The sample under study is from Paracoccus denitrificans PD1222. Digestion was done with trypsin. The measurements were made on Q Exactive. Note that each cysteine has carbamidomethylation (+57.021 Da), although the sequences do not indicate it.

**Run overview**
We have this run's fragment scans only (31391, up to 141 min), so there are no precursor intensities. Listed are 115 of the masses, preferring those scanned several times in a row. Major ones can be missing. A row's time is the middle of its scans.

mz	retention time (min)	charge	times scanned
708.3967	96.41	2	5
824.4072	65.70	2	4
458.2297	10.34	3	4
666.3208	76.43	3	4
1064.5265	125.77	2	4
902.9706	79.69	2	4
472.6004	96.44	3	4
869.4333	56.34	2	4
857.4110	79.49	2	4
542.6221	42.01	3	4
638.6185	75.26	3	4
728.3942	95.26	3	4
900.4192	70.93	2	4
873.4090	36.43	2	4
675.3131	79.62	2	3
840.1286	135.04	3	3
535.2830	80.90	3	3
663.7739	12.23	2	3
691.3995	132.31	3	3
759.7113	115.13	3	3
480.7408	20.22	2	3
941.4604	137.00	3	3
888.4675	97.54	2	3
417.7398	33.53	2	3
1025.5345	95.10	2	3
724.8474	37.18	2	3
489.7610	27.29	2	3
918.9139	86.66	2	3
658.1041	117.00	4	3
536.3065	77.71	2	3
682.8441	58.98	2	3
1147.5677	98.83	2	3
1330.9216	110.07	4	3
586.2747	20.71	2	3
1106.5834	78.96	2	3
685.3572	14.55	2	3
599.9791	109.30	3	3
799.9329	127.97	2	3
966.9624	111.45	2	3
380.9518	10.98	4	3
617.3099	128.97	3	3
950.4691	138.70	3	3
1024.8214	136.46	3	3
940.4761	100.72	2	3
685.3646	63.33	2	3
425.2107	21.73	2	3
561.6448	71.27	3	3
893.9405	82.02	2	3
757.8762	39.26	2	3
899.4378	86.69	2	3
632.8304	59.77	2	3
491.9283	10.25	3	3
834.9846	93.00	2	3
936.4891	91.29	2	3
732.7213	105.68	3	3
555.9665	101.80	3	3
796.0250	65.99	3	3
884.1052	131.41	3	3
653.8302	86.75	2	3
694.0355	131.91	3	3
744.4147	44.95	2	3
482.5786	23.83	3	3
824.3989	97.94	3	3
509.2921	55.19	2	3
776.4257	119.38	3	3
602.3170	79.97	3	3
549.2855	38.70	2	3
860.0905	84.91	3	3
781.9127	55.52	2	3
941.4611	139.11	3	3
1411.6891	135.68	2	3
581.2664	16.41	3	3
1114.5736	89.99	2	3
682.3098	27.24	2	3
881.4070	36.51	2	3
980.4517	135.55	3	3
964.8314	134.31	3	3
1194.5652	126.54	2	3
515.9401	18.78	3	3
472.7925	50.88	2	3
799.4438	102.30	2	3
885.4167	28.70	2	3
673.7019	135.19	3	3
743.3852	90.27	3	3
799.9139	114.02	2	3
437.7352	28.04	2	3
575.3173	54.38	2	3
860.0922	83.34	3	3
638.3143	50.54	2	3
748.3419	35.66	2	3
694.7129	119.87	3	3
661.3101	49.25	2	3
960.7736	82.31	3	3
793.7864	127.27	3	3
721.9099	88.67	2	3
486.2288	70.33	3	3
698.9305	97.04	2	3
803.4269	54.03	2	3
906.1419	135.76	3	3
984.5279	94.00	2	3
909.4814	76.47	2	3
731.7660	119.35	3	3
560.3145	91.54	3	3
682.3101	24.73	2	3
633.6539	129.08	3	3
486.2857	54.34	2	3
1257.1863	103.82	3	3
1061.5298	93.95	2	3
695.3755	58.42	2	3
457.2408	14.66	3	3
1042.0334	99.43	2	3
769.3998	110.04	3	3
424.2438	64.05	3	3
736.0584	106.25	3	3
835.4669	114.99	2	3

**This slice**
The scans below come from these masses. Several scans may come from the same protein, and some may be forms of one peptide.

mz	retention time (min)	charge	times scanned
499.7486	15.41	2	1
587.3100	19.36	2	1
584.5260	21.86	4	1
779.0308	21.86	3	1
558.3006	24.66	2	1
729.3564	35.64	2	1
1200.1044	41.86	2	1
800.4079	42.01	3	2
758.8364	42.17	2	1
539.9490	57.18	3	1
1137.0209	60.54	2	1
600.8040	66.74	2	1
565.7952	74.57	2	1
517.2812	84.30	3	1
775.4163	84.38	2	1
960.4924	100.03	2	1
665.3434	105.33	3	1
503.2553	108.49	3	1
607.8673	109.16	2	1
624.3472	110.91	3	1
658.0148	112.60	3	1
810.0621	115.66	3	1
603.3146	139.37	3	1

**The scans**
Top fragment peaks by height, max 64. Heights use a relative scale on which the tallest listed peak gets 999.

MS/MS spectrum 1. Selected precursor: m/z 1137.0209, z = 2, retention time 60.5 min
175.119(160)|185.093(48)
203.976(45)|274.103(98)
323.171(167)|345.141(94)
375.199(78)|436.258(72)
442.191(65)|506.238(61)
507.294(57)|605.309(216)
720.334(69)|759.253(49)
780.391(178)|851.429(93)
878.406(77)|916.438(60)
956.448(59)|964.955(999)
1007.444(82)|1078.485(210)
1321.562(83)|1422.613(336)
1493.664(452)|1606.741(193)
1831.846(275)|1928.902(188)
What it could be:
1. SGEAPPQLATNEAESADVMAER | 0.99
What each peak is:
175.119(160) <y1>|185.093(48) <none>
203.976(45) <none>|274.103(98) <b3>
323.171(167) <internal-PPQ>|345.141(94) <b4>
375.199(78) <y3>|436.258(72) <internal-PPQL>
442.191(65) <b5>|506.238(61) <y4>
507.294(57) <internal-PPQLA>|605.309(216) <y5>
720.334(69) <y6>|759.253(49) <none>
780.391(178) <b8>|851.429(93) <b9>
878.406(77) <y8>|916.438(60) <y17++>
956.448(59) <y18-NH3++>|964.955(999) <y18++>
1007.444(82) <y9>|1078.485(210) <y10>
1321.562(83) <y12>|1422.613(336) <y13>
1493.664(452) <y14>|1606.741(193) <y15>
1831.846(275) <y17>|1928.902(188) <y18>

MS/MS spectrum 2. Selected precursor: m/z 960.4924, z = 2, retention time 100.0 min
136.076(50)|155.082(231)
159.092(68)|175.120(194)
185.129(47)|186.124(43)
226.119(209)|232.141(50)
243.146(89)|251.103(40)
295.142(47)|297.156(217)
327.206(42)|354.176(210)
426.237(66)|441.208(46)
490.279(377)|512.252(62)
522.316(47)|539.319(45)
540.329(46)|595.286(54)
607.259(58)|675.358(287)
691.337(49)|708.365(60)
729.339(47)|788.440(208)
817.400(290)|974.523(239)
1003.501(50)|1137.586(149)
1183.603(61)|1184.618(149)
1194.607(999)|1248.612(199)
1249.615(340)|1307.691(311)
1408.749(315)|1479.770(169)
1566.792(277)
What it could be:
1. GPAQSATIGYWIGQPFAR | 0.99
What each peak is:
136.076(50) <Y immonium>|155.082(231) <b2>
159.092(68) <W immonium>|175.120(194) <y1>
185.129(47) <none>|186.124(43) <none>
226.119(209) <b3>|232.141(50) <none>
243.146(89) <none>|251.103(40) <none>
295.142(47) <none>|297.156(217) <internal-PAQ>
327.206(42) <none>|354.176(210) <b4>
426.237(66) <none>|441.208(46) <b5>
490.279(377) <y4>|512.252(62) <b6>
522.316(47) <none>|539.319(45) <none>
540.329(46) <none>|595.286(54) <b7-H2O>
607.259(58) <none>|675.358(287) <y6>
691.337(49) <none>|708.365(60) <b8-H2O>
729.339(47) <none>|788.440(208) <y7>
817.400(290) <none>|974.523(239) <y8>
1003.501(50) <none>|1137.586(149) <y9>
1183.603(61) <none>|1184.618(149) <none>
1194.607(999) <y10>|1248.612(199) <none>
1249.615(340) <none>|1307.691(311) <y11>
1408.749(315) <y12>|1479.770(169) <y13>
1566.792(277) <y14>

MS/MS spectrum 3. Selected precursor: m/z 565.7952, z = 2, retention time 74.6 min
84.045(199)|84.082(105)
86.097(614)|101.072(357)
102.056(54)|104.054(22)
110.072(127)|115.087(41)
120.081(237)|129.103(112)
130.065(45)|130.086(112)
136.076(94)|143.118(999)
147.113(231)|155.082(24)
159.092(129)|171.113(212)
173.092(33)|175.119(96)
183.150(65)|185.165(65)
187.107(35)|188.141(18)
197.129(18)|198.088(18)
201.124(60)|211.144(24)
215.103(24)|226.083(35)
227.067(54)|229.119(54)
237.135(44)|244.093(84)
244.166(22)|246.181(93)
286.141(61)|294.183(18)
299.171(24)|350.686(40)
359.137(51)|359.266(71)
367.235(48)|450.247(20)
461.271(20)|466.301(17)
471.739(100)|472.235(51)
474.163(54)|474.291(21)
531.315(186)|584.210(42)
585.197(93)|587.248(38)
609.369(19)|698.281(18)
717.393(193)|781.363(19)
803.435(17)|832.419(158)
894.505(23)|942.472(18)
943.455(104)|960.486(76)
What it could be:
1. GIQDWGDLVK | 0.99
What each peak is:
84.045(199) <Q-NH3 immonium>|84.082(105) <K-NH3 immonium>
86.097(614) <L/I immonium>|101.072(357) <Q immonium>
102.056(54) <none>|104.054(22) <none>
110.072(127) <none>|115.087(41) <none>
120.081(237) <none>|129.103(112) <y1-H2O>
130.065(45) <none>|130.086(112) <y1-NH3>
136.076(94) <none>|143.118(999) <a2>
147.113(231) <y1>|155.082(24) <none>
159.092(129) <W immonium>|171.113(212) <b2>
173.092(33) <none>|175.119(96) <none>
183.150(65) <none>|185.165(65) <none>
187.107(35) <none>|188.141(18) <none>
197.129(18) <none>|198.088(18) <none>
201.124(60) <internal-DL-CO>|211.144(24) <none>
215.103(24) <none>|226.083(35) <none>
227.067(54) <none>|229.119(54) <internal-DL>
237.135(44) <none>|244.093(84) <internal-QD>
244.166(22) <none>|246.181(93) <y2>
286.141(61) <internal-GDL>|294.183(18) <none>
299.171(24) <b3>|350.686(40) <y6-NH3++>
359.137(51) <internal-DWG>|359.266(71) <y3>
367.235(48) <none>|450.247(20) <none>
461.271(20) <none>|466.301(17) <none>
471.739(100) <y8-H2O++>|472.235(51) <y8-NH3++>
474.163(54) <internal-DWGD>|474.291(21) <y4>
531.315(186) <y5>|584.210(42) <none>
585.197(93) <none>|587.248(38) <none>
609.369(19) <none>|698.281(18) <none>
717.393(193) <y6>|781.363(19) <none>
803.435(17) <none>|832.419(158) <y7>
894.505(23) <none>|942.472(18) <y8-H2O>
943.455(104) <y8-NH3>|960.486(76) <y8>

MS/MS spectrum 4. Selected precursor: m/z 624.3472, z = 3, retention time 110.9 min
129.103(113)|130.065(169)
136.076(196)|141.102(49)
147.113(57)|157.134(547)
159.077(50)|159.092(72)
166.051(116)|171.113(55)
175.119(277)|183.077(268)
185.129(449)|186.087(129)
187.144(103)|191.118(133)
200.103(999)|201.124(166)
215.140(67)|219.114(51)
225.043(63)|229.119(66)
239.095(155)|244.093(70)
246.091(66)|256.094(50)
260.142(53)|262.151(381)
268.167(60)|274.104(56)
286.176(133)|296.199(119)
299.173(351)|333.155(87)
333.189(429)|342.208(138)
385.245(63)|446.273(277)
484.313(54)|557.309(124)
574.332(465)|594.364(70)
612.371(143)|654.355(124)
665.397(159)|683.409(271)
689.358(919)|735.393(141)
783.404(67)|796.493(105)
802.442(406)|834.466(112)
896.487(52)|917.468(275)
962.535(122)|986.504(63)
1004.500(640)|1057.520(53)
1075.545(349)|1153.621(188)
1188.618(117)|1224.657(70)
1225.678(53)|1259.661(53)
What it could be:
1. AQVVTLALASDIDQIASR | 0.99
What each peak is:
129.103(113) <none>|130.065(169) <none>
136.076(196) <none>|141.102(49) <none>
147.113(57) <none>|157.134(547) <internal-LA-CO>
159.077(50) <internal-AS>|159.092(72) <none>
166.051(116) <none>|171.113(55) <none>
175.119(277) <y1>|183.077(268) <b2-NH3>
185.129(449) <internal-LA>|186.087(129) <none>
187.144(103) <internal-TL-CO>|191.118(133) <none>
200.103(999) <b2>|201.124(166) <internal-VT>
215.140(67) <internal-TL>|219.114(51) <none>
225.043(63) <none>|229.119(66) <internal-DI>
239.095(155) <none>|244.093(70) <internal-DQ>
246.091(66) <none>|256.094(50) <internal-ASD-H2O>
260.142(53) <none>|262.151(381) <y2>
268.167(60) <internal-TLA-H2O>|274.104(56) <internal-ASD>
286.176(133) <internal-TLA>|296.199(119) <none>
299.173(351) <b3>|333.155(87) <none>
333.189(429) <y3>|342.208(138) <none>
385.245(63) <internal-VTLA>|446.273(277) <y4>
484.313(54) <none>|557.309(124) <y5-NH3>
574.332(465) <y5>|594.364(70) <b6-H2O>
612.371(143) <b6>|654.355(124) <none>
665.397(159) <b7-H2O>|683.409(271) <b7>
689.358(919) <y6>|735.393(141) <none>
783.404(67) <none>|796.493(105) <b8>
802.442(406) <y7>|834.466(112) <none>
896.487(52) <none>|917.468(275) <y8>
962.535(122) <none>|986.504(63) <none>
1004.500(640) <y9>|1057.520(53) <y10-H2O>
1075.545(349) <y10>|1153.621(188) <none>
1188.618(117) <y11>|1224.657(70) <none>
1225.678(53) <none>|1259.661(53) <y12>

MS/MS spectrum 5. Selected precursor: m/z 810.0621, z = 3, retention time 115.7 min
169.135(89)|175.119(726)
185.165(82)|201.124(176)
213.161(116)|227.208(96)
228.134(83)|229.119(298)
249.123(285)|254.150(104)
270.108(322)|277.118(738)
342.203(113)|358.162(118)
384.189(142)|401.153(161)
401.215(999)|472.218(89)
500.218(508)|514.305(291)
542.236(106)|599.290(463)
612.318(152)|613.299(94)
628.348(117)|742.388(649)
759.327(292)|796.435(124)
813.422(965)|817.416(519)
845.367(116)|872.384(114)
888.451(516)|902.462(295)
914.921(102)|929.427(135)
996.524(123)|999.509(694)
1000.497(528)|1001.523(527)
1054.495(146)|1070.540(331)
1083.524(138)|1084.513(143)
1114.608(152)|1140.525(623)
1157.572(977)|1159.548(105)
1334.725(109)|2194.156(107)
What it could be:
1. PGDMVVCLGAGTISAWANNLPER | 0.90
What each peak is:
169.135(89) <none>|175.119(726) <y1>
185.165(82) <none>|201.124(176) <internal-IS>
213.161(116) <none>|227.208(96) <none>
228.134(83) <internal-NL>|229.119(298) <none>
249.123(285) <none>|254.150(104) <none>
270.108(322) <b3>|277.118(738) <none>
342.203(113) <none>|358.162(118) <none>
384.189(142) <y3-NH3>|401.153(161) <b4>
401.215(999) <y3>|472.218(89) <none>
500.218(508) <b5>|514.305(291) <y4>
542.236(106) <none>|599.290(463) <b6>
612.318(152) <none>|613.299(94) <none>
628.348(117) <y5>|742.388(649) <y6>
759.327(292) <b7>|796.435(124) <none>
813.422(965) <y7>|817.416(519) <none>
845.367(116) <none>|872.384(114) <none>
888.451(516) <none>|902.462(295) <none>
914.921(102) <none>|929.427(135) <b9>
996.524(123) <none>|999.509(694) <y8>
1000.497(528) <none>|1001.523(527) <none>
1054.495(146) <none>|1070.540(331) <y9>
1083.524(138) <none>|1084.513(143) <none>
1114.608(152) <none>|1140.525(623) <b12-H2O>
1157.572(977) <y10>|1159.548(105) <none>
1334.725(109) <none>|2194.156(107) <none>

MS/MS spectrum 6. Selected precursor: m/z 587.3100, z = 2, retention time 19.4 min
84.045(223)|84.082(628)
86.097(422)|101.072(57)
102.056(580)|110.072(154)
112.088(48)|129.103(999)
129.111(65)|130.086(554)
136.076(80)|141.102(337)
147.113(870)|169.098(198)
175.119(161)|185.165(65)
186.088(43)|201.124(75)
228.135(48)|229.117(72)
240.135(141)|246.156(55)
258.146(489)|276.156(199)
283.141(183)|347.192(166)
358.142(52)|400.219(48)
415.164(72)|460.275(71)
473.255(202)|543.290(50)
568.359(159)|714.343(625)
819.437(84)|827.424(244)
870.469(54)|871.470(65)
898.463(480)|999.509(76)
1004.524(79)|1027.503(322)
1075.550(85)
What it could be:
1. VEVRDDIAEK | 0.99
What each peak is:
84.045(223) <E-H2O immonium>|84.082(628) <K-NH3 immonium>
86.097(422) <L/I immonium>|101.072(57) <none>
102.056(580) <E immonium>|110.072(154) <none>
112.088(48) <R-NH3 immonium>|129.103(999) <y1-H2O>
129.111(65) <none>|130.086(554) <y1-NH3>
136.076(80) <none>|141.102(337) <none>
147.113(870) <y1>|169.098(198) <none>
175.119(161) <none>|185.165(65) <none>
186.088(43) <none>|201.124(75) <a2>
228.135(48) <none>|229.117(72) <b2>
240.135(141) <none>|246.156(55) <none>
258.146(489) <y2-H2O>|276.156(199) <y2>
283.141(183) <none>|347.192(166) <y3>
358.142(52) <none>|400.219(48) <none>
415.164(72) <none>|460.275(71) <y4>
473.255(202) <y8++>|543.290(50) <none>
568.359(159) <none>|714.343(625) <b6>
819.437(84) <none>|827.424(244) <b7>
870.469(54) <a8>|871.470(65) <none>
898.463(480) <b8>|999.509(76) <a9>
1004.524(79) <none>|1027.503(322) <b9>
1075.550(85) <none>

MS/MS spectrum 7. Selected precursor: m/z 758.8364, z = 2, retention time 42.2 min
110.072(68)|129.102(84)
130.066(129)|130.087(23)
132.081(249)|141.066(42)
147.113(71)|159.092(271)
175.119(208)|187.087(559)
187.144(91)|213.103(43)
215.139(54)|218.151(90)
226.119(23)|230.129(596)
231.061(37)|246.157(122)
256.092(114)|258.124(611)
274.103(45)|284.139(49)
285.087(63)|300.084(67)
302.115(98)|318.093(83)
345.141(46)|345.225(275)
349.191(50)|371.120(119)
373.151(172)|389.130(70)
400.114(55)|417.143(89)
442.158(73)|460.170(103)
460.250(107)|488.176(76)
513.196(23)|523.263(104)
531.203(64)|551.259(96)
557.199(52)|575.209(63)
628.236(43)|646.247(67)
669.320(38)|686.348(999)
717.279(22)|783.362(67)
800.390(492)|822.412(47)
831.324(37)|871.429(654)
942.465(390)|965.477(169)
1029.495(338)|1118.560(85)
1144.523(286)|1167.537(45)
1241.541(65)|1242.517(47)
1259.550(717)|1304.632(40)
What it could be:
1. AWDDSAANPEDVAR | 0.99
What each peak is:
110.072(68) <none>|129.102(84) <none>
130.066(129) <none>|130.087(23) <none>
132.081(249) <none>|141.066(42) <none>
147.113(71) <none>|159.092(271) <W immonium>
175.119(208) <y1>|187.087(559) <none>
187.144(91) <none>|213.103(43) <none>
215.139(54) <none>|218.151(90) <none>
226.119(23) <none>|230.129(596) <a2>
231.061(37) <internal-DD>|246.157(122) <y2>
256.092(114) <internal-DSA-H2O>|258.124(611) <b2>
274.103(45) <internal-DSA>|284.139(49) <none>
285.087(63) <none>|300.084(67) <internal-DDS-H2O>
302.115(98) <internal-WD>|318.093(83) <internal-DDS>
345.141(46) <internal-DSAA>|345.225(275) <y3>
349.191(50) <none>|371.120(119) <none>
373.151(172) <b3>|389.130(70) <internal-DDSA>
400.114(55) <none>|417.143(89) <internal-WDD>
442.158(73) <none>|460.170(103) <none>
460.250(107) <y4>|488.176(76) <b4>
513.196(23) <none>|523.263(104) <none>
531.203(64) <none>|551.259(96) <none>
557.199(52) <b5-H2O>|575.209(63) <b5>
628.236(43) <b6-H2O>|646.247(67) <b6>
669.320(38) <y6-NH3>|686.348(999) <y6>
717.279(22) <b7>|783.362(67) <y7-NH3>
800.390(492) <y7>|822.412(47) <none>
831.324(37) <b8>|871.429(654) <y8>
942.465(390) <y9>|965.477(169) <none>
1029.495(338) <y10>|1118.560(85) <none>
1144.523(286) <y11>|1167.537(45) <none>
1241.541(65) <y12-H2O>|1242.517(47) <y12-NH3>
1259.550(717) <y12>|1304.632(40) <none>
Apparently also in the isolation window: LADNHPGFESVMAK (2+, m/z 758.37): 147.113 [y1], 218.151 [y2], 349.191 [y3], 551.259 [b5], 965.477 [y9], 1167.537 [b11]

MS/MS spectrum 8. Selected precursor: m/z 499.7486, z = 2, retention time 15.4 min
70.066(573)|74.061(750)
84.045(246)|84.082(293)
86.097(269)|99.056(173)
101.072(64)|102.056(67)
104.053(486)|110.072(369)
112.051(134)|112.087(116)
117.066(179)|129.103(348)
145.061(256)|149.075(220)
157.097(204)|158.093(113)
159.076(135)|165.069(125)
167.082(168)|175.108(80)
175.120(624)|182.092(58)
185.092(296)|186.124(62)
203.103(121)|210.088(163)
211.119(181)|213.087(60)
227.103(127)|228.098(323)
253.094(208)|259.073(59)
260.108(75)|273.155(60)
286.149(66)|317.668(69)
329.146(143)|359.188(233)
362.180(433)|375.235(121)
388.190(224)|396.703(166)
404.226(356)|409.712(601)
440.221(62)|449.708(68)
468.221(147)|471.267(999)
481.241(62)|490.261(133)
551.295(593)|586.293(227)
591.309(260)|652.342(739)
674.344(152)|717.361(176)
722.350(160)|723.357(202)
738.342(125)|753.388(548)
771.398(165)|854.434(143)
What it could be:
1. GSTTTFTQR | 0.99
What each peak is:
70.066(573) <none>|74.061(750) <T immonium>
84.045(246) <Q-NH3 immonium>|84.082(293) <none>
86.097(269) <none>|99.056(173) <none>
101.072(64) <Q immonium>|102.056(67) <none>
104.053(486) <none>|110.072(369) <none>
112.051(134) <none>|112.087(116) <R-NH3 immonium>
117.066(179) <a2>|129.103(348) <none>
145.061(256) <b2>|149.075(220) <none>
157.097(204) <none>|158.093(113) <y1-NH3>
159.076(135) <none>|165.069(125) <none>
167.082(168) <none>|175.108(80) <none>
175.120(624) <y1>|182.092(58) <none>
185.092(296) <none>|186.124(62) <none>
203.103(121) <none>|210.088(163) <none>
211.119(181) <none>|213.087(60) <none>
227.103(127) <none>|228.098(323) <b3-H2O>
253.094(208) <none>|259.073(59) <none>
260.108(75) <none>|273.155(60) <none>
286.149(66) <y2-NH3>|317.668(69) <y5-H2O++>
329.146(143) <b4-H2O>|359.188(233) <none>
362.180(433) <none>|375.235(121) <none>
388.190(224) <none>|396.703(166) <none>
404.226(356) <y3>|409.712(601) <none>
440.221(62) <none>|449.708(68) <none>
468.221(147) <none>|471.267(999) <none>
481.241(62) <none>|490.261(133) <none>
551.295(593) <y4>|586.293(227) <none>
591.309(260) <none>|652.342(739) <y5>
674.344(152) <none>|717.361(176) <none>
722.350(160) <none>|723.357(202) <none>
738.342(125) <none>|753.388(548) <y6>
771.398(165) <none>|854.434(143) <y7>
Apparently also in the isolation window: M(+15.99)QMTDTVR (2+, m/z 499.23): 375.235 [y3], 490.261 [y4], 591.309 [y5], 722.350 [y6]

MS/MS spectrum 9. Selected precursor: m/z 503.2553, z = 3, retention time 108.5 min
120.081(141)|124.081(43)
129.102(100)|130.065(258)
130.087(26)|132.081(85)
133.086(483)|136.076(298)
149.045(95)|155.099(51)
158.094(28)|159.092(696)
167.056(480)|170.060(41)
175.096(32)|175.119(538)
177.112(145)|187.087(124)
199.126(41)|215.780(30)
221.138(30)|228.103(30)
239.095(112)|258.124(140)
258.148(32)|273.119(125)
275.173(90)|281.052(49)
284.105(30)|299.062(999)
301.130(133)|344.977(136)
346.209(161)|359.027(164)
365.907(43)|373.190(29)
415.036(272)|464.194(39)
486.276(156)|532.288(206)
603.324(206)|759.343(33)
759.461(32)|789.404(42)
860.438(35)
What it could be:
1. WNYLAAWAWAQK | 0.99
What each peak is:
120.081(141) <none>|124.081(43) <none>
129.102(100) <y1-H2O>|130.065(258) <none>
130.087(26) <y1-NH3>|132.081(85) <none>
133.086(483) <none>|136.076(298) <Y immonium>
149.045(95) <none>|155.099(51) <none>
158.094(28) <none>|159.092(696) <W immonium>
167.056(480) <none>|170.060(41) <none>
175.096(32) <none>|175.119(538) <none>
177.112(145) <none>|187.087(124) <none>
199.126(41) <none>|215.780(30) <none>
221.138(30) <none>|228.103(30) <none>
239.095(112) <none>|258.124(140) <none>
258.148(32) <y2-NH3>|273.119(125) <none>
275.173(90) <y2>|281.052(49) <none>
284.105(30) <b2-NH3>|299.062(999) <none>
301.130(133) <b2>|344.977(136) <none>
346.209(161) <y3>|359.027(164) <none>
365.907(43) <none>|373.190(29) <none>
415.036(272) <none>|464.194(39) <b3>
486.276(156) <none>|532.288(206) <y4>
603.324(206) <y5>|759.343(33) <none>
759.461(32) <none>|789.404(42) <y6>
860.438(35) <y7>

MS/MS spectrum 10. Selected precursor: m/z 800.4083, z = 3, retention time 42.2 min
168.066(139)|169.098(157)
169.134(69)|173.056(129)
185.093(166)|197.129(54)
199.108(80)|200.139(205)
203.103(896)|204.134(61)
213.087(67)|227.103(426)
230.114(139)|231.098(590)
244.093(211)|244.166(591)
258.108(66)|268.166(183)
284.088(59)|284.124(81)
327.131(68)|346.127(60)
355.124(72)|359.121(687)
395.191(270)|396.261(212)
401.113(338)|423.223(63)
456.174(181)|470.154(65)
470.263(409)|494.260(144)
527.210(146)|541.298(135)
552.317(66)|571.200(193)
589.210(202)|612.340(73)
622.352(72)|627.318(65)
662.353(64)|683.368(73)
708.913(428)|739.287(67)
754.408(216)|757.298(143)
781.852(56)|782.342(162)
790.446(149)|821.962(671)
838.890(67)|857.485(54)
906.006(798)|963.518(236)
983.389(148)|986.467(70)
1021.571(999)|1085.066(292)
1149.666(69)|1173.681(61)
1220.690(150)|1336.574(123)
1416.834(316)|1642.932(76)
What it could be:
1. TEDGADPAPEPVAKPAVAAAAPEPK | 0.90
What each peak is:
168.066(139) <none>|169.098(157) <internal-PA>
169.134(69) <internal-PV-CO>|173.056(129) <internal-DG>
185.093(166) <none>|197.129(54) <internal-PV>
199.108(80) <internal-PE-CO>|200.139(205) <internal-AK>
203.103(896) <a2>|204.134(61) <none>
213.087(67) <b2-H2O>|227.103(426) <internal-PE>
230.114(139) <none>|231.098(590) <b2>
244.093(211) <internal-DGA>|244.166(591) <y2>
258.108(66) <none>|268.166(183) <internal-PVA>
284.088(59) <none>|284.124(81) <internal-ADP>
327.131(68) <none>|346.127(60) <b3>
355.124(72) <none>|359.121(687) <internal-DGAD>
395.191(270) <internal-PAPE>|396.261(212) <internal-PVAK>
401.113(338) <none>|423.223(63) <internal-PEPV>
456.174(181) <b5-H2O>|470.154(65) <none>
470.263(409) <y4>|494.260(144) <internal-PEPVA>
527.210(146) <none>|541.298(135) <y5>
552.317(66) <none>|571.200(193) <b6-H2O>
589.210(202) <b6>|612.340(73) <y6>
622.352(72) <internal-PEPVAK>|627.318(65) <none>
662.353(64) <none>|683.368(73) <y7>
708.913(428) <y15++>|739.287(67) <b8-H2O>
754.408(216) <y8>|757.298(143) <b8>
781.852(56) <none>|782.342(162) <none>
790.446(149) <none>|821.962(671) <y17++>
838.890(67) <none>|857.485(54) <y18++>
906.006(798) <y19++>|963.518(236) <y20++>
983.389(148) <b10>|986.467(70) <none>
1021.571(999) <y11>|1085.066(292) <y23++>
1149.666(69) <y12>|1173.681(61) <none>
1220.690(150) <y13>|1336.574(123) <none>
1416.834(316) <y15>|1642.932(76) <y17>

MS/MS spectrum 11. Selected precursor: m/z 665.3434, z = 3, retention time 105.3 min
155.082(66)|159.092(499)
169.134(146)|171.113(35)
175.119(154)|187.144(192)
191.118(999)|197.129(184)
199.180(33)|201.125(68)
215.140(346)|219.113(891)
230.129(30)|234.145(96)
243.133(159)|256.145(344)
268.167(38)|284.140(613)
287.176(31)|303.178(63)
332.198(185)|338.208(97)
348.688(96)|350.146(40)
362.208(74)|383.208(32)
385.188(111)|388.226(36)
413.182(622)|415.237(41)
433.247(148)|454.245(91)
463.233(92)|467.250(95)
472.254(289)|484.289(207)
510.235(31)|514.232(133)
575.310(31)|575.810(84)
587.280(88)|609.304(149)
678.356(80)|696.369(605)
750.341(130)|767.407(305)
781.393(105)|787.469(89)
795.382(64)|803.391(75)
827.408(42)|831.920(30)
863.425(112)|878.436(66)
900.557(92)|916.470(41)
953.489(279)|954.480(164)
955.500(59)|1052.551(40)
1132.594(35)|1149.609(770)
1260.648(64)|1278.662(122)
What it could be:
1. AFLTPWEPVWAPDHLSK | 0.99
What each peak is:
155.082(66) <none>|159.092(499) <W immonium>
169.134(146) <internal-PV-CO>|171.113(35) <none>
175.119(154) <none>|187.144(192) <internal-LT-CO>
191.118(999) <a2>|197.129(184) <internal-PV>
199.180(33) <none>|201.125(68) <internal-LS>
215.140(346) <internal-LT>|219.113(891) <b2>
230.129(30) <none>|234.145(96) <y2>
243.133(159) <none>|256.145(344) <internal-PW-CO>
268.167(38) <none>|284.140(613) <internal-PW>
287.176(31) <none>|303.178(63) <none>
332.198(185) <b3>|338.208(97) <none>
348.688(96) <y6++>|350.146(40) <internal-PDH>
362.208(74) <internal-FLT>|383.208(32) <internal-PVW>
385.188(111) <internal-TPW>|388.226(36) <none>
413.182(622) <internal-PWE>|415.237(41) <b4-H2O>
433.247(148) <b4>|454.245(91) <internal-PVWA>
463.233(92) <internal-PDHL>|467.250(95) <none>
472.254(289) <none>|484.289(207) <y4>
510.235(31) <internal-PWEP>|514.232(133) <internal-TPWE>
575.310(31) <y10++>|575.810(84) <none>
587.280(88) <none>|609.304(149) <internal-PWEPV>
678.356(80) <y6-H2O>|696.369(605) <y6>
750.341(130) <none>|767.407(305) <y7>
781.393(105) <y13++>|787.469(89) <none>
795.382(64) <internal-PWEPVW>|803.391(75) <none>
827.408(42) <b7-H2O>|831.920(30) <y14++>
863.425(112) <none>|878.436(66) <none>
900.557(92) <none>|916.470(41) <none>
953.489(279) <y8>|954.480(164) <none>
955.500(59) <none>|1052.551(40) <y9>
1132.594(35) <y10-NH3>|1149.609(770) <y10>
1260.648(64) <y11-H2O>|1278.662(122) <y11>

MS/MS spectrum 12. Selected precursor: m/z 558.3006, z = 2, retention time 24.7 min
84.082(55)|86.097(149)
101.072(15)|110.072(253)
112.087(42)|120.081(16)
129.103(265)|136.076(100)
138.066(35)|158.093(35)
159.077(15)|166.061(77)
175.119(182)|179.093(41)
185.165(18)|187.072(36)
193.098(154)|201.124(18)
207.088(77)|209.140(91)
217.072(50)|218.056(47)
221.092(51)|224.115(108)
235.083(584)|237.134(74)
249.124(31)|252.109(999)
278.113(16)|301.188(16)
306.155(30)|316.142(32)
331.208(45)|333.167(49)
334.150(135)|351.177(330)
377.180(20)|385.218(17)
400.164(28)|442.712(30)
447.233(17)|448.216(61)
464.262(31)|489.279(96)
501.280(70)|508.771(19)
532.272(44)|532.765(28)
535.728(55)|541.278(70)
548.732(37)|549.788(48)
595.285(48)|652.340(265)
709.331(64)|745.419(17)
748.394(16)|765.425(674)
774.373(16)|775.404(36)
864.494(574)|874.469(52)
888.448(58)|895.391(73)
What it could be:
1. NHVLYSNLR | 0.99
What each peak is:
84.082(55) <none>|86.097(149) <L/I immonium>
101.072(15) <none>|110.072(253) <H immonium>
112.087(42) <R-NH3 immonium>|120.081(16) <none>
129.103(265) <none>|136.076(100) <Y immonium>
138.066(35) <none>|158.093(35) <y1-NH3>
159.077(15) <none>|166.061(77) <none>
175.119(182) <y1>|179.093(41) <none>
185.165(18) <none>|187.072(36) <none>
193.098(154) <none>|201.124(18) <none>
207.088(77) <none>|209.140(91) <internal-HV-CO>
217.072(50) <none>|218.056(47) <none>
221.092(51) <none>|224.115(108) <a2>
235.083(584) <b2-NH3>|237.134(74) <internal-HV>
249.124(31) <none>|252.109(999) <b2>
278.113(16) <none>|301.188(16) <none>
306.155(30) <none>|316.142(32) <none>
331.208(45) <none>|333.167(49) <b3-H2O>
334.150(135) <b3-NH3>|351.177(330) <b3>
377.180(20) <none>|385.218(17) <y3-NH3>
400.164(28) <none>|442.712(30) <none>
447.233(17) <b4-NH3>|448.216(61) <none>
464.262(31) <b4>|489.279(96) <y4>
501.280(70) <y8++>|508.771(19) <none>
532.272(44) <none>|532.765(28) <none>
535.728(55) <none>|541.278(70) <none>
548.732(37) <none>|549.788(48) <p-NH3++>
595.285(48) <none>|652.340(265) <y5>
709.331(64) <none>|745.419(17) <none>
748.394(16) <y6-NH3>|765.425(674) <y6>
774.373(16) <none>|775.404(36) <none>
864.494(574) <y7>|874.469(52) <none>
888.448(58) <none>|895.391(73) <none>
Apparently also in the isolation window: GYGENFASDR (2+, m/z 558.24): 221.092 [b2], 278.113 [b3], 377.180 [y3], 448.216 [y4], 595.285 [y5], 709.331 [y6], 895.391 [y8]

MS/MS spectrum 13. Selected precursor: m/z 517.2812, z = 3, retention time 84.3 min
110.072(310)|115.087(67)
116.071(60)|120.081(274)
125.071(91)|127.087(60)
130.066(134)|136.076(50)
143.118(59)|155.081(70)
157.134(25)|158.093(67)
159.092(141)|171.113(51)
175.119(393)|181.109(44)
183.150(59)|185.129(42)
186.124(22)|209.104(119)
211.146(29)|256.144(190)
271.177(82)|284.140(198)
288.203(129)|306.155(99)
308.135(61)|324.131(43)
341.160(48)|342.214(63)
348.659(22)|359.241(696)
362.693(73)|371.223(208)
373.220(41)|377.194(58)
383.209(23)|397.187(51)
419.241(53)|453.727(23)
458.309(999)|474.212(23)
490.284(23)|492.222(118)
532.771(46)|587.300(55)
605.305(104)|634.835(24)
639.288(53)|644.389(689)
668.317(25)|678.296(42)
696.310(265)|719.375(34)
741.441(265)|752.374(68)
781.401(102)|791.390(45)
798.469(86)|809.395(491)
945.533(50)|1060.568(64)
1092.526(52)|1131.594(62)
What it could be:
1. LPAHADFGPWVALR | 0.99
What each peak is:
110.072(310) <H immonium>|115.087(67) <none>
116.071(60) <none>|120.081(274) <F immonium>
125.071(91) <none>|127.087(60) <internal-GP-CO>
130.066(134) <none>|136.076(50) <none>
143.118(59) <internal-VA-CO>|155.081(70) <internal-GP>
157.134(25) <internal-AL-CO>|158.093(67) <y1-NH3>
159.092(141) <W immonium>|171.113(51) <internal-VA>
175.119(393) <y1>|181.109(44) <internal-AH-CO>
183.150(59) <a2>|185.129(42) <internal-AL>
186.124(22) <none>|209.104(119) <internal-AH>
211.146(29) <b2>|256.144(190) <internal-PW-CO>
271.177(82) <y2-NH3>|284.140(198) <internal-PW>
288.203(129) <y2>|306.155(99) <internal-PAH>
308.135(61) <none>|324.131(43) <internal-HAD>
341.160(48) <internal-GPW>|342.214(63) <y3-NH3>
348.659(22) <none>|359.241(696) <y3>
362.693(73) <none>|371.223(208) <y6++>
373.220(41) <none>|377.194(58) <internal-PAHA>
383.209(23) <internal-PWV>|397.187(51) <none>
419.241(53) <b4>|453.727(23) <b9++>
458.309(999) <y4>|474.212(23) <none>
490.284(23) <none>|492.222(118) <internal-PAHAD>
532.771(46) <none>|587.300(55) <b6-H2O>
605.305(104) <b6>|634.835(24) <y11++>
639.288(53) <internal-PAHADF>|644.389(689) <y5>
668.317(25) <none>|678.296(42) <none>
696.310(265) <none>|719.375(34) <none>
741.441(265) <y6>|752.374(68) <b7>
781.401(102) <a8>|791.390(45) <b8-H2O>
798.469(86) <y7>|809.395(491) <b8>
945.533(50) <y8>|1060.568(64) <y9>
1092.526(52) <b10>|1131.594(62) <y10>

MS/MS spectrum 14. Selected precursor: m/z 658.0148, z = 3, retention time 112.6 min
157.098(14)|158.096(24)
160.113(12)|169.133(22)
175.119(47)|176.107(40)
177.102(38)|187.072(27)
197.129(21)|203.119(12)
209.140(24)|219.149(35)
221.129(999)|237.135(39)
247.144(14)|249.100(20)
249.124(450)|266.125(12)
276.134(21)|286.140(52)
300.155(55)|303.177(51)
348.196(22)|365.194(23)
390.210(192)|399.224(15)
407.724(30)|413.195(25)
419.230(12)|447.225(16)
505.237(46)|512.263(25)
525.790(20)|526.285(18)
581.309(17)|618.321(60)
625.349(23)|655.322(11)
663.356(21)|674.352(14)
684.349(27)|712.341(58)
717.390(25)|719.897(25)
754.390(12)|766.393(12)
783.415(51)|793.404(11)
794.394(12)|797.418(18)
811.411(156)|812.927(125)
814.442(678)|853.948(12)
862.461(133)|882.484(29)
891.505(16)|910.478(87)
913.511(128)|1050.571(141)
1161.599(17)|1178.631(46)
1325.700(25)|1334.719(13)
What it could be:
1. TFVGELFQHVPVLDSGAR | 0.99
What each peak is:
157.098(14) <internal-VG>|158.096(24) <none>
160.113(12) <none>|169.133(22) <internal-VP-CO>
175.119(47) <y1>|176.107(40) <none>
177.102(38) <none>|187.072(27) <internal-GE>
197.129(21) <internal-VP>|203.119(12) <none>
209.140(24) <internal-HV-CO>|219.149(35) <internal-FV-CO>
221.129(999) <a2>|237.135(39) <internal-HV>
247.144(14) <internal-FV>|249.100(20) <none>
249.124(450) <b2>|266.125(12) <internal-QH>
276.134(21) <internal-FQ>|286.140(52) <internal-VGE>
300.155(55) <internal-GEL>|303.177(51) <y3>
348.196(22) <b3>|365.194(23) <internal-QHV>
390.210(192) <y4>|399.224(15) <internal-VGEL>
407.724(30) <y8++>|413.195(25) <internal-FQH>
419.230(12) <none>|447.225(16) <internal-GELF>
505.237(46) <y5>|512.263(25) <internal-FQHV>
525.790(20) <y10++>|526.285(18) <none>
581.309(17) <y11-NH3++>|618.321(60) <y6>
625.349(23) <none>|655.322(11) <none>
663.356(21) <y12++>|674.352(14) <none>
684.349(27) <none>|712.341(58) <none>
717.390(25) <y7>|719.897(25) <y13++>
754.390(12) <none>|766.393(12) <none>
783.415(51) <none>|793.404(11) <none>
794.394(12) <none>|797.418(18) <y8-NH3>
811.411(156) <none>|812.927(125) <y15++>
814.442(678) <y8>|853.948(12) <y16-NH3++>
862.461(133) <y16++>|882.484(29) <none>
891.505(16) <none>|910.478(87) <none>
913.511(128) <y9>|1050.571(141) <y10>
1161.599(17) <y11-NH3>|1178.631(46) <y11>
1325.700(25) <y12>|1334.719(13) <none>

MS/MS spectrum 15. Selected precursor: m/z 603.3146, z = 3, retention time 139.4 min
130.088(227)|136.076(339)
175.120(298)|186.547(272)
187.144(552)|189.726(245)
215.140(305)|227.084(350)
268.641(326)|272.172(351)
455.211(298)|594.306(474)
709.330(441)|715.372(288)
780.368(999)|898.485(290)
What it could be:
1. FPELDLVTIADFGGWK | 0.90
What each peak is:
130.088(227) <y1-NH3>|136.076(339) <none>
175.120(298) <none>|186.547(272) <none>
187.144(552) <internal-TI-CO>|189.726(245) <none>
215.140(305) <internal-TI>|227.084(350) <none>
268.641(326) <none>|272.172(351) <none>
455.211(298) <internal-PELD>|594.306(474) <y5>
709.330(441) <y6>|715.372(288) <b6>
780.368(999) <y7>|898.485(290) <none>

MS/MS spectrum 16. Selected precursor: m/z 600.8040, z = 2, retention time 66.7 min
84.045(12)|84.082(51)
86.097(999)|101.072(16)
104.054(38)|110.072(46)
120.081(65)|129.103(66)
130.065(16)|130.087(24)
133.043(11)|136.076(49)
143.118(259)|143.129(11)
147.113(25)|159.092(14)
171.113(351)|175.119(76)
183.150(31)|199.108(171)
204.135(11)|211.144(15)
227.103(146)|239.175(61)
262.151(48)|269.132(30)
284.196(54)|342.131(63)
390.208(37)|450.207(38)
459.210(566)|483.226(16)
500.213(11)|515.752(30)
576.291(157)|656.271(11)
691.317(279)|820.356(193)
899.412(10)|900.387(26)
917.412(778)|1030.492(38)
What it could be:
1. GLLPEDWQSR | 0.99
What each peak is:
84.045(12) <E-H2O immonium>|84.082(51) <none>
86.097(999) <L/I immonium>|101.072(16) <Q immonium>
104.054(38) <none>|110.072(46) <none>
120.081(65) <none>|129.103(66) <none>
130.065(16) <none>|130.087(24) <none>
133.043(11) <none>|136.076(49) <none>
143.118(259) <a2>|143.129(11) <none>
147.113(25) <none>|159.092(14) <W immonium>
171.113(351) <b2>|175.119(76) <y1>
183.150(31) <internal-LP-CO>|199.108(171) <internal-PE-CO>
204.135(11) <none>|211.144(15) <internal-LP>
227.103(146) <internal-PE>|239.175(61) <none>
262.151(48) <y2>|269.132(30) <none>
284.196(54) <b3>|342.131(63) <internal-PED>
390.208(37) <y3>|450.207(38) <y7-H2O++>
459.210(566) <y7++>|483.226(16) <none>
500.213(11) <none>|515.752(30) <y8++>
576.291(157) <y4>|656.271(11) <internal-PEDWQ>
691.317(279) <y5>|820.356(193) <y6>
899.412(10) <none>|900.387(26) <y7-NH3>
917.412(778) <y7>|1030.492(38) <y8>

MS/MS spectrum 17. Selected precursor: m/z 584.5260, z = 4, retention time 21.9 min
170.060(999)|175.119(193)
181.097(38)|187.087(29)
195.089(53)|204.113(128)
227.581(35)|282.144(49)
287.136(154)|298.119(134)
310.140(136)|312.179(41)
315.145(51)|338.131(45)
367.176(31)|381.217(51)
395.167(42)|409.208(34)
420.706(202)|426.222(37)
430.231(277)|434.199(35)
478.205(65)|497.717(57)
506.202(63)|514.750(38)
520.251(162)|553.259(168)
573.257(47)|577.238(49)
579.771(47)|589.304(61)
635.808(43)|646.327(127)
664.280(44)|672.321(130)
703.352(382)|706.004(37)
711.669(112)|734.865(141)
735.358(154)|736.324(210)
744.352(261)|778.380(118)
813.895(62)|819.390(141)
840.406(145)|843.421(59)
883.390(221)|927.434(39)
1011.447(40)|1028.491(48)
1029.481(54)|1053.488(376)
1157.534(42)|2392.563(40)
What it could be:
1. WQAEGHASPTIETSHGGSGAQAR | 0.99
What each peak is:
170.060(999) <none>|175.119(193) <y1>
181.097(38) <none>|187.087(29) <none>
195.089(53) <none>|204.113(128) <none>
227.581(35) <none>|282.144(49) <none>
287.136(154) <none>|298.119(134) <b2-NH3>
310.140(136) <none>|312.179(41) <none>
315.145(51) <b2>|338.131(45) <none>
367.176(31) <none>|381.217(51) <none>
395.167(42) <internal-AEGH>|409.208(34) <none>
420.706(202) <y9++>|426.222(37) <none>
430.231(277) <none>|434.199(35) <b8++>
478.205(65) <none>|497.717(57) <none>
506.202(63) <none>|514.750(38) <y11++>
520.251(162) <none>|553.259(168) <none>
573.257(47) <none>|577.238(49) <none>
579.771(47) <none>|589.304(61) <y6>
635.808(43) <y13++>|646.327(127) <y7>
664.280(44) <none>|672.321(130) <none>
703.352(382) <y8>|706.004(37) <none>
711.669(112) <none>|734.865(141) <y15++>
735.358(154) <none>|736.324(210) <none>
744.352(261) <none>|778.380(118) <y16++>
813.895(62) <y17++>|819.390(141) <none>
840.406(145) <y9>|843.421(59) <none>
883.390(221) <none>|927.434(39) <y10>
1011.447(40) <y11-NH3>|1028.491(48) <y11>
1029.481(54) <none>|1053.488(376) <none>
1157.534(42) <y12>|2392.563(40) <none>
Apparently also in the isolation window: SAQFYM(+15.99)NHR (2+, m/z 585.26): 287.136 [b3], 312.179 [y2], 426.222 [y3], 573.257 [y4], 736.324 [y5], 883.390 [y6]

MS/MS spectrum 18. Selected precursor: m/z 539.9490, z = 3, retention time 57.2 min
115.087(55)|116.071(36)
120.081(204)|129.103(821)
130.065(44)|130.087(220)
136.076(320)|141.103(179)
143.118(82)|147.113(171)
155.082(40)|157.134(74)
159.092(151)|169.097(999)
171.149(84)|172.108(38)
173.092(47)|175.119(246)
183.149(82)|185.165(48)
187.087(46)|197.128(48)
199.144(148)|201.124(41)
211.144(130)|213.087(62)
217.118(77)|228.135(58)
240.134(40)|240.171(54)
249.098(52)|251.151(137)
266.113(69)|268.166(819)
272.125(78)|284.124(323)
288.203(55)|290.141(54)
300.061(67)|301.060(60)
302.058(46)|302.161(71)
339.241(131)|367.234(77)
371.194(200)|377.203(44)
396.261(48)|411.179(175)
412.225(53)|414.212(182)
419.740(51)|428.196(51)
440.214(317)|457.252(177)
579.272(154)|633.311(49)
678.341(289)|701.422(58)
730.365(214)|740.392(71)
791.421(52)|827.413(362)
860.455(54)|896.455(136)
What it could be:
1. HICPAVLPPDIEEK | 0.99
What each peak is:
115.087(55) <none>|116.071(36) <none>
120.081(204) <none>|129.103(821) <y1-H2O>
130.065(44) <none>|130.087(220) <y1-NH3>
136.076(320) <none>|141.103(179) <none>
143.118(82) <none>|147.113(171) <y1>
155.082(40) <none>|157.134(74) <none>
159.092(151) <none>|169.097(999) <none>
171.149(84) <none>|172.108(38) <none>
173.092(47) <none>|175.119(246) <none>
183.149(82) <none>|185.165(48) <none>
187.087(46) <none>|197.128(48) <none>
199.144(148) <none>|201.124(41) <none>
211.144(130) <none>|213.087(62) <none>
217.118(77) <none>|228.135(58) <none>
240.134(40) <none>|240.171(54) <none>
249.098(52) <none>|251.151(137) <b2>
266.113(69) <none>|268.166(819) <internal-PAV>
272.125(78) <none>|284.124(323) <none>
288.203(55) <none>|290.141(54) <b5++>
300.061(67) <none>|301.060(60) <none>
302.058(46) <none>|302.161(71) <none>
339.241(131) <none>|367.234(77) <none>
371.194(200) <none>|377.203(44) <none>
396.261(48) <none>|411.179(175) <b3>
412.225(53) <none>|414.212(182) <y7++>
419.740(51) <none>|428.196(51) <internal-CPAV>
440.214(317) <none>|457.252(177) <none>
579.272(154) <b5>|633.311(49) <y5>
678.341(289) <b6>|701.422(58) <none>
730.365(214) <y6>|740.392(71) <none>
791.421(52) <b7>|827.413(362) <y7>
860.455(54) <none>|896.455(136) <none>

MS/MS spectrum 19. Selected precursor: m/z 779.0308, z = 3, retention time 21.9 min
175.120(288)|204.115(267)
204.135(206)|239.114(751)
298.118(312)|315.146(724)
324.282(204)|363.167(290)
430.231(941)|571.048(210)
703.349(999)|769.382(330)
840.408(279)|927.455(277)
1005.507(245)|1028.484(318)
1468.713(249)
Same neutral mass as scan 17, at another charge and at about the same time. The peaks in common include scan 17's b2, y1, y8, y9 and y11.
What it could be:
1. WQAEGHASPTIETSHGGSGAQAR | 0.90
What each peak is:
175.120(288) <y1>|204.115(267) <none>
204.135(206) <none>|239.114(751) <none>
298.118(312) <b2-NH3>|315.146(724) <b2>
324.282(204) <none>|363.167(290) <none>
430.231(941) <none>|571.048(210) <none>
703.349(999) <y8>|769.382(330) <y16-H2O++>
840.408(279) <y9>|927.455(277) <none>
1005.507(245) <none>|1028.484(318) <y11>
1468.713(249) <y15>

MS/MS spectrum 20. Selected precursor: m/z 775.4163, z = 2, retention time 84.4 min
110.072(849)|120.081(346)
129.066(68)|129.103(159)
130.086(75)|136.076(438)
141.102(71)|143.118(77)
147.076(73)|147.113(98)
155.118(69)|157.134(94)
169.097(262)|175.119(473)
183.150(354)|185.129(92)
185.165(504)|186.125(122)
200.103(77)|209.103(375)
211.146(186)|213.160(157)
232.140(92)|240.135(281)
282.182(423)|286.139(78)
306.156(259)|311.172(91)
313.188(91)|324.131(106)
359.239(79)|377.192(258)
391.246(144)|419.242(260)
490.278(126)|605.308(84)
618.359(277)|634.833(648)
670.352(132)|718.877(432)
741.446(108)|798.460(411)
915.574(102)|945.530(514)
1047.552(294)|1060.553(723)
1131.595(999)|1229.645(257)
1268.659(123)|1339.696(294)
Same neutral mass as scan 13, in a different charge state and at about the same time. Recurring here: scan 13's y1, y3, y6, y7, y8, y9, y10 and y11++.
What it could be:
1. LPAHADFGPWVALR | 0.99
What each peak is:
110.072(849) <H immonium>|120.081(346) <F immonium>
129.066(68) <none>|129.103(159) <none>
130.086(75) <none>|136.076(438) <none>
141.102(71) <internal-PA-CO>|143.118(77) <none>
147.076(73) <none>|147.113(98) <none>
155.118(69) <none>|157.134(94) <internal-AL-CO>
169.097(262) <internal-PA>|175.119(473) <y1>
183.150(354) <a2>|185.129(92) <internal-AL>
185.165(504) <none>|186.125(122) <none>
200.103(77) <none>|209.103(375) <internal-AH>
211.146(186) <b2>|213.160(157) <none>
232.140(92) <none>|240.135(281) <none>
282.182(423) <b3>|286.139(78) <none>
306.156(259) <internal-PAH>|311.172(91) <none>
313.188(91) <none>|324.131(106) <internal-HAD>
359.239(79) <y3>|377.192(258) <internal-PAHA>
391.246(144) <a4>|419.242(260) <b4>
490.278(126) <b5>|605.308(84) <b6>
618.359(277) <none>|634.833(648) <y11++>
670.352(132) <y12++>|718.877(432) <y13++>
741.446(108) <y6>|798.460(411) <y7>
915.574(102) <none>|945.530(514) <y8>
1047.552(294) <none>|1060.553(723) <y9>
1131.595(999) <y10>|1229.645(257) <none>
1268.659(123) <y11>|1339.696(294) <y12>

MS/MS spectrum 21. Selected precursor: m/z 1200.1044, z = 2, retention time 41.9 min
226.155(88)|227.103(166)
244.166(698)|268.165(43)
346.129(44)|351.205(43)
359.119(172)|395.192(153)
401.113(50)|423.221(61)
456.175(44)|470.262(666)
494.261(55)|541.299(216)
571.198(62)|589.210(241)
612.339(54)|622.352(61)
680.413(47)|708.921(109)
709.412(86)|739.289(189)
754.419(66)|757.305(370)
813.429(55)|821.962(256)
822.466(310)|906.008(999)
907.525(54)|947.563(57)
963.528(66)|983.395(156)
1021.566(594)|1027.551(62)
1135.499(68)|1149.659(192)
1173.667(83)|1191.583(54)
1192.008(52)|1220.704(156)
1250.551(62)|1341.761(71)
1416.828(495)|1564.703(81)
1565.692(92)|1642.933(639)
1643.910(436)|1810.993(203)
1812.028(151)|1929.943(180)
Same neutral mass as scan 10, in a different charge state and at about the same time. Recurring here: that scan's y12, y13, y15, y15++, y17, y17++, y19++ and y20++.
What it could be:
1. TEDGADPAPEPVAKPAVAAAAPEPK | 0.90
What each peak is:
226.155(88) <y2-H2O>|227.103(166) <internal-PE>
244.166(698) <y2>|268.165(43) <internal-PVA>
346.129(44) <b3>|351.205(43) <none>
359.119(172) <internal-DGAD>|395.192(153) <internal-PAPE>
401.113(50) <none>|423.221(61) <internal-PEPV>
456.175(44) <b5-H2O>|470.262(666) <y4>
494.261(55) <internal-PEPVA>|541.299(216) <y5>
571.198(62) <b6-H2O>|589.210(241) <b6>
612.339(54) <y6>|622.352(61) <none>
680.413(47) <none>|708.921(109) <y15++>
709.412(86) <none>|739.289(189) <b8-H2O>
754.419(66) <y8>|757.305(370) <b8>
813.429(55) <none>|821.962(256) <y17++>
822.466(310) <y17++ isotope>|906.008(999) <y19++>
907.525(54) <none>|947.563(57) <none>
963.528(66) <y20++>|983.395(156) <b10>
1021.566(594) <y11>|1027.551(62) <y22++>
1135.499(68) <none>|1149.659(192) <y12>
1173.667(83) <none>|1191.583(54) <p-NH3++>
1192.008(52) <none>|1220.704(156) <y13>
1250.551(62) <b13>|1341.761(71) <none>
1416.828(495) <y15>|1564.703(81) <none>
1565.692(92) <none>|1642.933(639) <y17>
1643.910(436) <none>|1810.993(203) <y19>
1812.028(151) <none>|1929.943(180) <b21>

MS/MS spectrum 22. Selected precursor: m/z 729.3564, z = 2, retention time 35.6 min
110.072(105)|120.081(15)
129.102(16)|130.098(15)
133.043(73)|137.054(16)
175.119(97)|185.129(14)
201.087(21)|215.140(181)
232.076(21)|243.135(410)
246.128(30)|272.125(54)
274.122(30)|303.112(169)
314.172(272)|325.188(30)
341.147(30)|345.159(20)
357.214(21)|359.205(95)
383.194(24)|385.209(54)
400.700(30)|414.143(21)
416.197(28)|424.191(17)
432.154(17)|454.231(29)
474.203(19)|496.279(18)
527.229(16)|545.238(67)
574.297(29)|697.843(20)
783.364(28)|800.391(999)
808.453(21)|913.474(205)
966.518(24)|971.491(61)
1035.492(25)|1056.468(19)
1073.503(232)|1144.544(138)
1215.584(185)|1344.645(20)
What it could be:
1. IEAACLPENTPSR | 0.99
What each peak is:
110.072(105) <none>|120.081(15) <none>
129.102(16) <none>|130.098(15) <none>
133.043(73) <C(cam) immonium>|137.054(16) <none>
175.119(97) <y1>|185.129(14) <none>
201.087(21) <internal-EA>|215.140(181) <a2>
232.076(21) <internal-AC>|243.135(410) <b2>
246.128(30) <internal-CL-CO>|272.125(54) <internal-EAA>
274.122(30) <internal-CL>|303.112(169) <internal-AAC>
314.172(272) <b3>|325.188(30) <none>
341.147(30) <internal-PEN>|345.159(20) <internal-ACL>
357.214(21) <a4>|359.205(95) <y3>
383.194(24) <none>|385.209(54) <b4>
400.700(30) <y7++>|414.143(21) <none>
416.197(28) <internal-AACL>|424.191(17) <none>
432.154(17) <internal-EAAC>|454.231(29) <internal-LPEN>
474.203(19) <none>|496.279(18) <none>
527.229(16) <b5-H2O>|545.238(67) <b5>
574.297(29) <y5>|697.843(20) <none>
783.364(28) <y7-NH3>|800.391(999) <y7>
808.453(21) <none>|913.474(205) <y8>
966.518(24) <none>|971.491(61) <none>
1035.492(25) <none>|1056.468(19) <y9-NH3>
1073.503(232) <y9>|1144.544(138) <y10>
1215.584(185) <y11>|1344.645(20) <none>

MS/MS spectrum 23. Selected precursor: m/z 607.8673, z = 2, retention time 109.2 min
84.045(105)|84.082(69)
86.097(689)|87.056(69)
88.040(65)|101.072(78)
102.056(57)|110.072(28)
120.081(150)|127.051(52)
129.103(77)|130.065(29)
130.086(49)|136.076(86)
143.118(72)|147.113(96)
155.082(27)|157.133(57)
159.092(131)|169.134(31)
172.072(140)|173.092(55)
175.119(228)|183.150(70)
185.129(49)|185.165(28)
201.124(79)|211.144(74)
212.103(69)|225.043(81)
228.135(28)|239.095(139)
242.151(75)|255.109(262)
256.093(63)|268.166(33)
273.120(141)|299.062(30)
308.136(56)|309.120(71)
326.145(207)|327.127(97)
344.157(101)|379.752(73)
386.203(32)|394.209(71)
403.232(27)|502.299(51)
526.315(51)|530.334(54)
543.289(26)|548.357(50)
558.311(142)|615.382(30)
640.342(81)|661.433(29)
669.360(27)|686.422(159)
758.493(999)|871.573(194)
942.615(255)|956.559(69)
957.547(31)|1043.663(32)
What it could be:
1. NGTALPLFLIR | 0.99
What each peak is:
84.045(105) <none>|84.082(69) <none>
86.097(689) <L/I immonium>|87.056(69) <a1>
88.040(65) <none>|101.072(78) <none>
102.056(57) <none>|110.072(28) <none>
120.081(150) <F immonium>|127.051(52) <none>
129.103(77) <none>|130.065(29) <none>
130.086(49) <none>|136.076(86) <none>
143.118(72) <none>|147.113(96) <none>
155.082(27) <internal-TA-H2O>|157.133(57) <internal-AL-CO>
159.092(131) <none>|169.134(31) <none>
172.072(140) <b2>|173.092(55) <internal-TA>
175.119(228) <y1>|183.150(70) <internal-LP-CO>
185.129(49) <internal-AL>|185.165(28) <none>
201.124(79) <none>|211.144(74) <internal-LP>
212.103(69) <none>|225.043(81) <none>
228.135(28) <none>|239.095(139) <none>
242.151(75) <none>|255.109(262) <b3-H2O>
256.093(63) <b3-NH3>|268.166(33) <none>
273.120(141) <b3>|299.062(30) <none>
308.136(56) <none>|309.120(71) <none>
326.145(207) <b4-H2O>|327.127(97) <b4-NH3>
344.157(101) <b4>|379.752(73) <y6++>
386.203(32) <none>|394.209(71) <none>
403.232(27) <none>|502.299(51) <none>
526.315(51) <none>|530.334(54) <none>
543.289(26) <none>|548.357(50) <y4>
558.311(142) <none>|615.382(30) <none>
640.342(81) <none>|661.433(29) <none>
669.360(27) <none>|686.422(159) <none>
758.493(999) <y6>|871.573(194) <y7>
942.615(255) <y8>|956.559(69) <none>
957.547(31) <none>|1043.663(32) <y9>

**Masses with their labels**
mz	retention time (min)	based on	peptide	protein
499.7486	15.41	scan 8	GSTTTFTQR	Sulfate ABC transporter, periplasmic sulfate-binding protein (A1BA64)
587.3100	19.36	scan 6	VEVRDDIAEK	ddl
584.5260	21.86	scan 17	WQAEGHASPTIETSHGGSGAQAR	Sulfate ABC transporter, periplasmic sulfate-binding protein (A1BA64)
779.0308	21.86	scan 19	WQAEGHASPTIETSHGGSGAQAR	Sulfate ABC transporter, periplasmic sulfate-binding protein (A1BA64)
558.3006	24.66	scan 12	NHVLYSNLR	GCN5-related N-acetyltransferase (A1BA33)
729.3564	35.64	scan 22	IEAACLPENTPSR	GCN5-related N-acetyltransferase (A1BA33)
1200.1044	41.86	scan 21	TEDGADPAPEPVAKPAVAAAAPEPK	-
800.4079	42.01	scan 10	TEDGADPAPEPVAKPAVAAAAPEPK	-
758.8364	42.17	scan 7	AWDDSAANPEDVAR	Sulfate ABC transporter, periplasmic sulfate-binding protein (A1BA64)
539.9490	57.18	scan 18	HICPAVLPPDIEEK	ddl
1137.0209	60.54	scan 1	SGEAPPQLATNEAESADVMAER	ddl
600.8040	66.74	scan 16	GLLPEDWQSR	Sulfate ABC transporter, periplasmic sulfate-binding protein (A1BA64)
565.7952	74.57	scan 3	GIQDWGDLVK	Sulfate ABC transporter, periplasmic sulfate-binding protein (A1BA64)
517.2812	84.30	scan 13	LPAHADFGPWVALR	GCN5-related N-acetyltransferase (A1BA33)
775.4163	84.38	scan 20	LPAHADFGPWVALR	GCN5-related N-acetyltransferase (A1BA33)
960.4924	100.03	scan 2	GPAQSATIGYWIGQPFAR	GCN5-related N-acetyltransferase (A1BA33)
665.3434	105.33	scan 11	AFLTPWEPVWAPDHLSK	GCN5-related N-acetyltransferase (A1BA33)
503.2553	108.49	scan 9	WNYLAAWAWAQK	Sulfate ABC transporter, periplasmic sulfate-binding protein (A1BA64)
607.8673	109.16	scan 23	NGTALPLFLIR	GCN5-related N-acetyltransferase (A1BA33)
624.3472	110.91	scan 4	AQVVTLALASDIDQIASR	Sulfate ABC transporter, periplasmic sulfate-binding protein (A1BA64)
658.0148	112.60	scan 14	TFVGELFQHVPVLDSGAR	Sulfate ABC transporter, periplasmic sulfate-binding protein (A1BA64)
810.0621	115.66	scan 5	PGDMVVCLGAGTISAWANNLPER	-
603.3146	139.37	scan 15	FPELDLVTIADFGGWK	Sulfate ABC transporter, periplasmic sulfate-binding protein (A1BA64)

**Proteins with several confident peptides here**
- Scans 1, 6 and 18: 3 peptides of D-alanine--D-alanine ligase (ddl, A1B4Q0). These scans cover residues 40-49, 150-171 and 214-227 of its 301 residues.
- Scans 2, 11, 12, 13, 20, 22 and 23: 6 peptides of GCN5-related N-acetyltransferase (Pden_4313, A1BA33). These scans cover residues 19-32, 37-53, 69-79, 96-113, 137-149 and 175-183 of its 193 residues.
- Scans 3, 4, 7, 8, 9, 14, 15, 16, 17 and 19: 9 peptides of Sulfate ABC transporter, periplasmic sulfate-binding protein (Pden_4344, A1BA64). These scans cover residues 49-71, 79-106, 129-138, 156-167, 174-200 and 279-308 of its 328 residues.